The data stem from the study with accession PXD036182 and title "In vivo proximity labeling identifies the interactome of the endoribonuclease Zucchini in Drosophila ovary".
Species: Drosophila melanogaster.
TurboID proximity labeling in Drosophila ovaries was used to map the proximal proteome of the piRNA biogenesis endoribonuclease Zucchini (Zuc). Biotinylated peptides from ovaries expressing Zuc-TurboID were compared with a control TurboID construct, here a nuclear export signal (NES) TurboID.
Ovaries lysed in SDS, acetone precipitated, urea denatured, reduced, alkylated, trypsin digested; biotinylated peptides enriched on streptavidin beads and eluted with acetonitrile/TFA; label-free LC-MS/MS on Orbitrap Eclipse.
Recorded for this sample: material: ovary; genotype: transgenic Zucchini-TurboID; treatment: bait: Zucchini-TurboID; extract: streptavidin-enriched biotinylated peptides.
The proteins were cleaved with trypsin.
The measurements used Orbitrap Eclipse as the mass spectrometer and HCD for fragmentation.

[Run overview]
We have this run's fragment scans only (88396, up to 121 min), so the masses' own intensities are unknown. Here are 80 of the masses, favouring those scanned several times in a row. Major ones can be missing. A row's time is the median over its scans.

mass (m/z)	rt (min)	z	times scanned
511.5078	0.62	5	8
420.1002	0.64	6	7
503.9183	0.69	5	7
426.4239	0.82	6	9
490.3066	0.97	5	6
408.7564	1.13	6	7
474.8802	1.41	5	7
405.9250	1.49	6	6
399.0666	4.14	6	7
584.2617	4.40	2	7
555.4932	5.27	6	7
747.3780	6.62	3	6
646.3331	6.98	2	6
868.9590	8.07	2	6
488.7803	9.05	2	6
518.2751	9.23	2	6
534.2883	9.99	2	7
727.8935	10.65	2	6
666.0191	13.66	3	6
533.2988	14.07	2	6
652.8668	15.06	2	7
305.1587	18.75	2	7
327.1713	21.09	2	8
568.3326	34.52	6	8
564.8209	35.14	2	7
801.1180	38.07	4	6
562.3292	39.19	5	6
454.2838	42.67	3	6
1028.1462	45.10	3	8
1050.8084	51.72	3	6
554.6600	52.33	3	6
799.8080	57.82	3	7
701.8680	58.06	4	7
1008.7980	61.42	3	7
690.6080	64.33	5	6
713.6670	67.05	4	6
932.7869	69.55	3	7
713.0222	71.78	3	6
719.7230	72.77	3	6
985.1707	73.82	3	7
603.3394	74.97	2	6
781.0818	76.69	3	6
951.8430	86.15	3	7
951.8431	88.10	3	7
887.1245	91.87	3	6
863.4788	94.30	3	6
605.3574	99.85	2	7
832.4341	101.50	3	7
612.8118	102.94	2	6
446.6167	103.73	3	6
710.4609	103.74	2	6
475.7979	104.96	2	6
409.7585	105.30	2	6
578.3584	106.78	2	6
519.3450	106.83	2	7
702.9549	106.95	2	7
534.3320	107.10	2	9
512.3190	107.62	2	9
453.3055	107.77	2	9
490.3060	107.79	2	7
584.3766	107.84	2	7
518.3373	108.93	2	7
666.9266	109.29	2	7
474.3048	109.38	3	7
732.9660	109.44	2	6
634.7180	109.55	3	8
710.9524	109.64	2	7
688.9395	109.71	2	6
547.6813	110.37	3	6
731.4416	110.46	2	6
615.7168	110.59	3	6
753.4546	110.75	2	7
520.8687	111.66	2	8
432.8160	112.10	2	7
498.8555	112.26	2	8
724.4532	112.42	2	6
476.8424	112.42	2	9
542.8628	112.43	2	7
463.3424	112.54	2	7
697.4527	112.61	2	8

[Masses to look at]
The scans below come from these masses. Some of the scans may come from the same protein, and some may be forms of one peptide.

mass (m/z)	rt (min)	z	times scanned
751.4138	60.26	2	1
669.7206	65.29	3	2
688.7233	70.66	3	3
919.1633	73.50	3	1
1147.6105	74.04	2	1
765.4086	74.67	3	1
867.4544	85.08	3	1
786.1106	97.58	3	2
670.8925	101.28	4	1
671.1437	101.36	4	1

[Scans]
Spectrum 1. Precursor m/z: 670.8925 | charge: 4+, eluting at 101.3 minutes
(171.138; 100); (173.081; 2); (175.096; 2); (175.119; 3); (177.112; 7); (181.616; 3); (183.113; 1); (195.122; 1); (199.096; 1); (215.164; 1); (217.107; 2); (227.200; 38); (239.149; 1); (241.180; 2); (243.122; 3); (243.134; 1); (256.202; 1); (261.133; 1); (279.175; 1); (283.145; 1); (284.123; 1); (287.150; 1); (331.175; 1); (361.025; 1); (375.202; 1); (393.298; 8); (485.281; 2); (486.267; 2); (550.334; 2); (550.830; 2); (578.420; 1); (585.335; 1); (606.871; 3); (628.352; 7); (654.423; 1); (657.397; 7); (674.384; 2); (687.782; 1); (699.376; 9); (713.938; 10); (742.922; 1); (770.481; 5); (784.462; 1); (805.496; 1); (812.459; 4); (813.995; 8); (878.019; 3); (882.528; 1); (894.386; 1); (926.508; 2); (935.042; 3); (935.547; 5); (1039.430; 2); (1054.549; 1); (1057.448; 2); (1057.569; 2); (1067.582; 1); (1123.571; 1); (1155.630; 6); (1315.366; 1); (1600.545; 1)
Peptide: VRETVNINQSLLTLGRVITALVDR, 99%
Marked peaks: y1 = 175.12; b2-NH3 = 239.15; b4 = 486.27; y10²⁺ = 550.33; y10²⁺ iso1 = 550.83; b5 = 585.34; y11²⁺ = 606.87; y12²⁺ = 657.40; y6 = 674.38; b6 = 699.38; y13²⁺ = 713.94; y14²⁺ = 770.48; a7 = 784.46; b7 = 812.46; y15²⁺ = 814.00; y16²⁺ = 878.02; b8 = 926.51; y17²⁺ = 935.04; y17²⁺ iso1 = 935.55; b9 = 1054.55; b10-H2O = 1123.57

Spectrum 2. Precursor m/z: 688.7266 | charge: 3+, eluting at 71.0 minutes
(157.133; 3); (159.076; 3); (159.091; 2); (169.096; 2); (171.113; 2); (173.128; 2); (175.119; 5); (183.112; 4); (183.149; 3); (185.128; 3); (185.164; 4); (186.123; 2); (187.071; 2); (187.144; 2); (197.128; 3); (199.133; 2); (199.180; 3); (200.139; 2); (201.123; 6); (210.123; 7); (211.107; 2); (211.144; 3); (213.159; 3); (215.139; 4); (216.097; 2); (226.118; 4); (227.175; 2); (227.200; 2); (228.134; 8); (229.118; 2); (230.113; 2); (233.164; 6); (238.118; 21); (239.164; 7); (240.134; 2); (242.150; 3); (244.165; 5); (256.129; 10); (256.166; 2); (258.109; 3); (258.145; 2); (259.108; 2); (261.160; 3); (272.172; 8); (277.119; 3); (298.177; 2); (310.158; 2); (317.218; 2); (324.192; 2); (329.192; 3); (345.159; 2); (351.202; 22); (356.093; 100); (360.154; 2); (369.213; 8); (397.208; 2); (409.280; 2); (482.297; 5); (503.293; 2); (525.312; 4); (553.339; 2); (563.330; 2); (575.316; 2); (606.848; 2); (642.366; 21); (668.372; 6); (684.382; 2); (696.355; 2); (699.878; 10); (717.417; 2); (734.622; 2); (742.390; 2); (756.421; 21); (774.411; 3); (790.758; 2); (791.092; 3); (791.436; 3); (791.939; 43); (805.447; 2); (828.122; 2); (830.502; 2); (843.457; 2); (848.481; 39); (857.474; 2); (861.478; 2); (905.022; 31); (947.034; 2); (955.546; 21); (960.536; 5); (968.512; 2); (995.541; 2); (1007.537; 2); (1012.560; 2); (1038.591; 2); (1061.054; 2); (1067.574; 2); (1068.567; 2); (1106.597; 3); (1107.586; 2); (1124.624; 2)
Peptide: (+57.02)-PTLIALDASLSMLRPVPGR, 85%
Marked peaks: internal-IA-CO = 157.13; internal-AS = 159.08; internal-SL-CO = 173.13; y1 = 175.12; internal-SL-H2O = 183.11; internal-IA = 185.13; internal-DA = 187.07; internal-TL-CO = 187.14; internal-PV = 197.13; internal-LI-CO = 199.18; internal-SL = 201.12; internal-TL = 215.14; internal-LI = 227.18; a2 = 228.13; internal-LD = 229.12; b2-H2O = 238.12; b2 = 256.13; y3 = 329.19; b3-H2O = 351.20; b3 = 369.21; b4 = 482.30; y5 = 525.31; b5 = 553.34; y10²⁺ = 563.33; y11²⁺ = 606.85; y12²⁺ = 642.37; y13²⁺ = 699.88; y14²⁺ = 756.42; y15²⁺ = 791.94; y16²⁺ = 848.48; y17²⁺ = 905.02; y18-NH3²⁺ = 947.03; y18²⁺ = 955.55; y9-NH3 = 995.54

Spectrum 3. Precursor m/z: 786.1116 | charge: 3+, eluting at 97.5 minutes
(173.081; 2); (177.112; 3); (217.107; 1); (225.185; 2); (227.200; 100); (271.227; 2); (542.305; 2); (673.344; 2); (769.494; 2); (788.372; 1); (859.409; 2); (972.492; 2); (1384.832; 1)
Peptide: IGITSGIGRLIFGVIADMPGVNR, 60%
Marked peaks: y5 = 542.31; y6 = 673.34; y7 = 788.37; y8 = 859.41; y9 = 972.49; b14 = 1384.83

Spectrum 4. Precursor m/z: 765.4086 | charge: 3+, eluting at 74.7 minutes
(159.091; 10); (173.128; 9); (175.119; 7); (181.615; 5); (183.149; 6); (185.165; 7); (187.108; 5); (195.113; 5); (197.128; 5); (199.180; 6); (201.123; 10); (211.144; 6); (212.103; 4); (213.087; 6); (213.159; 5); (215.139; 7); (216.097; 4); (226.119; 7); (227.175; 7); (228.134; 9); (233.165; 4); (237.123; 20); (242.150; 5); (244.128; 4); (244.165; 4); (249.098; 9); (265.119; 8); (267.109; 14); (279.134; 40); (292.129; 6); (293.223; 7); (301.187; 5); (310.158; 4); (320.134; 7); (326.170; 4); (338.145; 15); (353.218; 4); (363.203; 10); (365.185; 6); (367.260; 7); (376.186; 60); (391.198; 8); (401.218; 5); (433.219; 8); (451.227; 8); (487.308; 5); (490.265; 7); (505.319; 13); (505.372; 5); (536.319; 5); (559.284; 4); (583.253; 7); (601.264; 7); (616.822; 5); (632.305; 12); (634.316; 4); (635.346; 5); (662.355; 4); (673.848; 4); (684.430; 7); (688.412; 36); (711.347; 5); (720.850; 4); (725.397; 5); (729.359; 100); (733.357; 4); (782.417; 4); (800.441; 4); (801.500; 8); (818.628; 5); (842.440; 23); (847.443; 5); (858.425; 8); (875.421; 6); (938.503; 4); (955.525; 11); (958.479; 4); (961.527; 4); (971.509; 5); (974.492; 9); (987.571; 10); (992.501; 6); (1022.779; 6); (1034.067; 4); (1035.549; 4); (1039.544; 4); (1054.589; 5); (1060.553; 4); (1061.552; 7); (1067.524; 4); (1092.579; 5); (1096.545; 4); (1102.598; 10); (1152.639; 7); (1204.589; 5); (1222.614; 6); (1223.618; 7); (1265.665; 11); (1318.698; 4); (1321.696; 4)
Peptide: VSGFVTAGSSVFTVILPPC(+57.02)LDK, 99%
Marked peaks: b2 = 187.11; internal-AGS = 216.10; b3-H2O = 226.12; b3 = 244.13; internal-SGF = 292.13; a4 = 363.20; y6²⁺ = 365.19; b4 = 391.20; b5 = 490.27; internal-PPC(+57.02)LD = 583.25; y5 = 632.31; b7 = 662.36; y6-H2O = 711.35; y6 = 729.36; y7 = 842.44; b10-H2O = 875.42; y8-NH3 = 938.50; y8 = 955.53; b11-H2O = 974.49; b11 = 992.50; y9 = 1054.59; b13-H2O = 1222.61; b13-H2O iso1 = 1223.62

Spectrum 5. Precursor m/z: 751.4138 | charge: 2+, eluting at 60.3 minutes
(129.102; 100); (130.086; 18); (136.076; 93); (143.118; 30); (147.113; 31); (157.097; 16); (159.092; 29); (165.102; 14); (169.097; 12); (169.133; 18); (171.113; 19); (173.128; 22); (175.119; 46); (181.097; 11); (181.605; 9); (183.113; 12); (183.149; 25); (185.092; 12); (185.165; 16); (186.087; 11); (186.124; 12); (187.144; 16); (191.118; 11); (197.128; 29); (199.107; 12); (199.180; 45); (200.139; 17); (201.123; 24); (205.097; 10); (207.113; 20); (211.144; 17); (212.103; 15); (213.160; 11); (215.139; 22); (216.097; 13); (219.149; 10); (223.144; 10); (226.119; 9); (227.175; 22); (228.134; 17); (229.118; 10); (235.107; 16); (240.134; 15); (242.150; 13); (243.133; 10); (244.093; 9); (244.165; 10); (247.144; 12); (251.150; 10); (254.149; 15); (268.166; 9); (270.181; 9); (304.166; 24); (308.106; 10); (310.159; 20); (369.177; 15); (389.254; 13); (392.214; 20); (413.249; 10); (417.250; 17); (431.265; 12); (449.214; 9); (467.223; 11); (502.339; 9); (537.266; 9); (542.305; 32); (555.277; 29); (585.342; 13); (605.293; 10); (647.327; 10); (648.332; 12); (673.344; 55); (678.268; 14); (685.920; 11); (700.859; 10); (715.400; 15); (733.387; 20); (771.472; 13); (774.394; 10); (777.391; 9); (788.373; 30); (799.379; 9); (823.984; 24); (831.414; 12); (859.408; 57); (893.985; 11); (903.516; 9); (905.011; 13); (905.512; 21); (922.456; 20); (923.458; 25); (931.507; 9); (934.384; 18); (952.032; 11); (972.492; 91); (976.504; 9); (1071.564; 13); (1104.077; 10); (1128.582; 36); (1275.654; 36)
Peptide: LIFGVIADMPGVNR, 99%
Marked peaks: y1 = 175.12; a2 = 199.18; b2 = 227.18; internal-PGV = 254.15; internal-GVI = 270.18; internal-FGV = 304.17; internal-IFGV = 417.25; b4 = 431.27; y5 = 542.31; y6 = 673.34; y7 = 788.37; y8 = 859.41; y9 = 972.49; y10 = 1071.56; y11 = 1128.58; y12 = 1275.65

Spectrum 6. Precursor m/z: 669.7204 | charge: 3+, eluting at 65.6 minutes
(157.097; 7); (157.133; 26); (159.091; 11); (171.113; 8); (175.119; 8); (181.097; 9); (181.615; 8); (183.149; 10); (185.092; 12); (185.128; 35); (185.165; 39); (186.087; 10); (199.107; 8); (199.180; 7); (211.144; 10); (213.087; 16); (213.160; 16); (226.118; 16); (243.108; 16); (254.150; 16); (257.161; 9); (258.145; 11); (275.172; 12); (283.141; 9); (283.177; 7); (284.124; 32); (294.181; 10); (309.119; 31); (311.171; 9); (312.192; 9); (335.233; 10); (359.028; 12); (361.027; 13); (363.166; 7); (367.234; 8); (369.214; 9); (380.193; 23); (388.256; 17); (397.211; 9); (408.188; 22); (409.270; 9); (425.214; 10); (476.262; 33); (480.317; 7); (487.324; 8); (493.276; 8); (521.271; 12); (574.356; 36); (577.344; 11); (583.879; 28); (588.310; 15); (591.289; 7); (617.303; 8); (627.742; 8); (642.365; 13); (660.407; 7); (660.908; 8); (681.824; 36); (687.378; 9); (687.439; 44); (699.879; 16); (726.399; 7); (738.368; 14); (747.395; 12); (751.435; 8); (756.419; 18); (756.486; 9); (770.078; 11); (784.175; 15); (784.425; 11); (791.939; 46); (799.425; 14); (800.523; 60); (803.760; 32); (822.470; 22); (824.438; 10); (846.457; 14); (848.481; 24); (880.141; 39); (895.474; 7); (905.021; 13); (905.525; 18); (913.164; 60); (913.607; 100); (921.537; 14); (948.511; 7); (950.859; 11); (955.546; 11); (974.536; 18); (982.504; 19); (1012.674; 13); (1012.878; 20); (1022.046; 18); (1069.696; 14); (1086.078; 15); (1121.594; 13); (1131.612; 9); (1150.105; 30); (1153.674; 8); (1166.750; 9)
Against scan 2, this peptide measures about 57.02 Da lighter. Recurring here: that scan's y1, y12²⁺, y13²⁺, y14²⁺, y15²⁺, y16²⁺, y17²⁺ and y18²⁺. Moved by the same mass: that scan's b2 to 199.11, b3 to 312.19.
Peptide: PTLIALDASLSMLRPVPGR, 90%
Marked peaks: a2 = 171.11; y1 = 175.12; b2-H2O = 181.10; b2 = 199.11; b3-H2O = 294.18; b3 = 312.19; y12²⁺ = 642.37; y13²⁺ = 699.88; y14²⁺ = 756.42; y15²⁺ = 791.94; y16²⁺ = 848.48; y17²⁺ = 905.02; y17²⁺ iso1 = 905.53; y18²⁺ = 955.55
Another precursor seems to contribute: NGPGVLLLSVLQK [z=2] - y2 = 275.17; y3 = 388.26; b5 = 425.21; y4 = 487.32; y5 = 574.36; y6 = 687.44; y7 = 800.52; y8 = 913.61; y9 = 1012.67; y10 = 1069.70; y11 = 1166.75

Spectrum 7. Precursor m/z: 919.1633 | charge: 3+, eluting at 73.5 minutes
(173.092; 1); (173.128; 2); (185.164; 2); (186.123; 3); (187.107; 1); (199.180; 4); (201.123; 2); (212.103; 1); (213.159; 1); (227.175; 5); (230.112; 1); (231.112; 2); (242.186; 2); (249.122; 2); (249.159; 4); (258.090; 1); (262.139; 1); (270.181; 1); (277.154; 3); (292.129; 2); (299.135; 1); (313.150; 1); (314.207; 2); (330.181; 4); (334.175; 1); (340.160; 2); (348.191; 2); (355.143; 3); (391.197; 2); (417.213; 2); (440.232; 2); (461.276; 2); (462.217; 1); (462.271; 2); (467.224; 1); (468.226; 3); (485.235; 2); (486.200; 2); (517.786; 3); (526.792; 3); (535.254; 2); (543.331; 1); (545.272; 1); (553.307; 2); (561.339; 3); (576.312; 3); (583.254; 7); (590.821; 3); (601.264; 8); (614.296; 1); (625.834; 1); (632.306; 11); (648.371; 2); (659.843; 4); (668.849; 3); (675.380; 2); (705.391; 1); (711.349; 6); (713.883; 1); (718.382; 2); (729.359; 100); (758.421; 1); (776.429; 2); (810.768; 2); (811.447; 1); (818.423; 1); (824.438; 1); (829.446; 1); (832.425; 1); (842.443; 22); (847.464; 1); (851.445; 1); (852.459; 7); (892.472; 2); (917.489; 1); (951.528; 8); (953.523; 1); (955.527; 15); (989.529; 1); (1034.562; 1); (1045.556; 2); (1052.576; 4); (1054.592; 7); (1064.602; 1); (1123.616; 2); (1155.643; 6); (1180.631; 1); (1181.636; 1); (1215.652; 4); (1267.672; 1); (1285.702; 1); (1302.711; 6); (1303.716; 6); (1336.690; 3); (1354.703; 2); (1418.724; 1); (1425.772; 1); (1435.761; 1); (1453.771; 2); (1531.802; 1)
Compared with scan 4, the neutral mass is about 461.26 Da heavier. Recurring here: scan 4's y5, y6, y7, y8 and y9. Moved by the same mass: that scan's b2 to 648.37 (b6 here), b3 to 705.39 (b7 here), b4 to 852.46 (b8 here), b5 to 951.53 (b9 here), b7 to 1123.62 (b11 here).
Peptide: YLGKVSGFVTAGSSVFTVILPPC(+57.02)LDK, 99%
Marked peaks: internal-TA = 173.09; internal-VT-CO = 173.13; internal-VI-CO = 185.16; internal-GK = 186.12; internal-VS = 187.11; internal-IL-CO = 199.18; internal-VT = 201.12; internal-TAG-H2O = 212.10; internal-VI = 213.16; internal-IL = 227.18; internal-TAG = 230.11; internal-FT-H2O = 231.11; internal-FT = 249.12; a2 = 249.16; internal-PC(+57.02) = 258.09; y2 = 262.14; b2 = 277.15; internal-SGF = 292.13; internal-TVI = 314.21; internal-FVT-H2O = 330.18; b3 = 334.18; internal-FVT = 348.19; internal-PPC(+57.02) = 355.14; internal-VSGF = 391.20; internal-FTVI = 461.28; b4 = 462.27; internal-LPPC(+57.02) = 468.23; internal-PC(+57.02)LD = 486.20; b10-H2O²⁺ = 517.79; b10²⁺ = 526.79; y4 = 535.25; b5-H2O = 543.33; b11-H2O²⁺ = 553.31; b5 = 561.34; internal-PPC(+57.02)LD = 583.25; b12²⁺ = 590.82; y5-H2O = 614.30; y5 = 632.31; b6 = 648.37; b14-H2O²⁺ = 668.85; b7 = 705.39; y6-H2O = 711.35; b15-H2O²⁺ = 718.38; y6 = 729.36; y7-H2O = 824.44; y7 = 842.44; b17²⁺ = 851.45; b8 = 852.46; b18-NH3²⁺ = 892.47; b9 = 951.53; y8 = 955.53; b10-H2O = 1034.56; y20-H2O²⁺ = 1045.56; b10 = 1052.58; y9 = 1054.59; b11 = 1123.62; y10 = 1155.64; b12 = 1180.63; b12 iso1 = 1181.64; b13 = 1267.67; y11 = 1302.71; y11 iso1 = 1303.72; b14-H2O = 1336.69; b14 = 1354.70; a15 = 1425.77; b15-H2O = 1435.76; b15 = 1453.77

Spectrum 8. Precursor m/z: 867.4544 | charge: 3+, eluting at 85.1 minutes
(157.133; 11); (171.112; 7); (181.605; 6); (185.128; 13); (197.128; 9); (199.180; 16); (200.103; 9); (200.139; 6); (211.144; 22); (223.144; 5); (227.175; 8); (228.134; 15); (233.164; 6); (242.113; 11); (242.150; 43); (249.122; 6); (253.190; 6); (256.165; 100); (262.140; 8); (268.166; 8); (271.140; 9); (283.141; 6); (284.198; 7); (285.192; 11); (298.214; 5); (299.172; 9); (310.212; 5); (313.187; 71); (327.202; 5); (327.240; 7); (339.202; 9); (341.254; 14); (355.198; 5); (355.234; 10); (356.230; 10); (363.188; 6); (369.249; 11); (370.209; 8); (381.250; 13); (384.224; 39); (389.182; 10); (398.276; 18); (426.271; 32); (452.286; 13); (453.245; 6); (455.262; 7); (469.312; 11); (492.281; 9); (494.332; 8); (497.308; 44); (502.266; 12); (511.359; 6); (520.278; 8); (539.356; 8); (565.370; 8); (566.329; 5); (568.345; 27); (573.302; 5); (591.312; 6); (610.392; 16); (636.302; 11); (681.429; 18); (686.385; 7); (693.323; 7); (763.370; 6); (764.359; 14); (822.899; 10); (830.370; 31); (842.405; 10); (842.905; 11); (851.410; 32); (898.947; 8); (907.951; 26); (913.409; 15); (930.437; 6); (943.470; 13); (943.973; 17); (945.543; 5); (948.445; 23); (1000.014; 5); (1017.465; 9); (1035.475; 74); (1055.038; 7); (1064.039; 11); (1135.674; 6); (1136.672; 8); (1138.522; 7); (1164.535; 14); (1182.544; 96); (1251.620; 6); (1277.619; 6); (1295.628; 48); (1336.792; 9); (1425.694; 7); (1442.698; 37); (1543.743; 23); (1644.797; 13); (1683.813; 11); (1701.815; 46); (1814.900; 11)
Peptide: unassigned

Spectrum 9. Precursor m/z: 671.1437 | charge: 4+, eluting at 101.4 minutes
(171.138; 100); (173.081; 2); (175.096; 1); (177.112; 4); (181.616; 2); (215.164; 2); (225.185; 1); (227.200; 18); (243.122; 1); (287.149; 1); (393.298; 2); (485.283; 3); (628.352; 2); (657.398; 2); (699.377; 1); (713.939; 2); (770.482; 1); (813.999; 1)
Peptide: VRETVNINQSLLTLGRVITALVDR with an M+1 precursor, 60%
Marked peaks: y12²⁺ = 657.40; b6 = 699.38; y13²⁺ = 713.94; y14²⁺ = 770.48; y15²⁺ = 814.00

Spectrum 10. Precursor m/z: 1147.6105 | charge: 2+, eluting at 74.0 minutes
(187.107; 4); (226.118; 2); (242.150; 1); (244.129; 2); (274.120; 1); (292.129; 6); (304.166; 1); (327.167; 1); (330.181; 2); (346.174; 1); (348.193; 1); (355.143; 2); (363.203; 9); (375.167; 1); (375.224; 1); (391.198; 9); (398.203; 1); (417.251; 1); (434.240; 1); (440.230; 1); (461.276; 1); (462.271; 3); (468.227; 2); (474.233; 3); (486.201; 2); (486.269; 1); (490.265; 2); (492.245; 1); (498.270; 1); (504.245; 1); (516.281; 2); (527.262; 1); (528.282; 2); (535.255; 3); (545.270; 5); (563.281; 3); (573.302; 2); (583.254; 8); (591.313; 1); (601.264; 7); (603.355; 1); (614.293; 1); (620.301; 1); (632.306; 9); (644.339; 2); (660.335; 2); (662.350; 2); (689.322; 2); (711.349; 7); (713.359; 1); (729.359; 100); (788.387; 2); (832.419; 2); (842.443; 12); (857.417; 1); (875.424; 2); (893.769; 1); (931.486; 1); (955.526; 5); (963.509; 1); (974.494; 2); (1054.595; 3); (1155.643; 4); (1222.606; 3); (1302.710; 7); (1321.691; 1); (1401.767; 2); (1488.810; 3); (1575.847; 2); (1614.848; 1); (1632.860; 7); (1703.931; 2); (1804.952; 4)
The same neutral mass as scan 4, in a different charge state. The peaks in common include that scan's b4, b5, b7, y5, y6, y7, y8 and y9.
Peptide: VSGFVTAGSSVFTVILPPC(+57.02)LDK, 99%
Marked peaks: b2 = 187.11; b3-H2O = 226.12; b3 = 244.13; internal-C(+57.02)L = 274.12; internal-SGF = 292.13; internal-GFV = 304.17; internal-FVT-H2O = 330.18; internal-FVT = 348.19; internal-PPC(+57.02) = 355.14; a4 = 363.20; y3 = 375.22; b4 = 391.20; internal-FTVI = 461.28; a5 = 462.27; internal-LPPC(+57.02) = 468.23; internal-PC(+57.02)LD = 486.20; b5 = 490.27; y4 = 535.26; b6-H2O = 573.30; internal-PPC(+57.02)LD = 583.25; b6 = 591.31; y5-H2O = 614.29; y5 = 632.31; b7-H2O = 644.34; b7 = 662.35; y6-H2O = 711.35; y6 = 729.36; b9-H2O = 788.39; y7 = 842.44; b10-H2O = 875.42; y8 = 955.53; b11-H2O = 974.49; y9 = 1054.60; y10 = 1155.64; b13-H2O = 1222.61; y11 = 1302.71; y12 = 1401.77; y13 = 1488.81; y14 = 1575.85; y15-H2O = 1614.85; y15 = 1632.86; y17 = 1804.95

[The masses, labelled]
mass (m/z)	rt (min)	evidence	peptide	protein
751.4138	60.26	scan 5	LIFGVIADMPGVNR	kar
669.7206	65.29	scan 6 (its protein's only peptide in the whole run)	PTLIALDASLSMLRPVPGR	IntS14 (rests on one peptide)
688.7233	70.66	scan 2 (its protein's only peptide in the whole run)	(+57.02)-PTLIALDASLSMLRPVPGR	IntS14 (rests on one peptide)
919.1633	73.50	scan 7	YLGKVSGFVTAGSSVFTVILPPC(+57.02)LDK	kar
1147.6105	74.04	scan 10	VSGFVTAGSSVFTVILPPC(+57.02)LDK	kar
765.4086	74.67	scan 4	VSGFVTAGSSVFTVILPPC(+57.02)LDK	kar
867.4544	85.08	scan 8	unlabelled	-
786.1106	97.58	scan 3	IGITSGIGRLIFGVIADMPGVNR (uncertain)	kar, if the peptide is right
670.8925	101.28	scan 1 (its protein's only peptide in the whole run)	VRETVNINQSLLTLGRVITALVDR	Klp61F (rests on one peptide)
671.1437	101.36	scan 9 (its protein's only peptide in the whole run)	VRETVNINQSLLTLGRVITALVDR with an M+1 precursor (uncertain)	Klp61F, if the peptide is right (rests on one peptide)

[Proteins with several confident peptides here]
- Scans 4, 5, 7 and 10: 3 peptides of Karmoisin, isoform B (kar, C8VV48). These scans cover residues 209-234 and 349-362 of its 612 residues. Scan 3 may belong here too.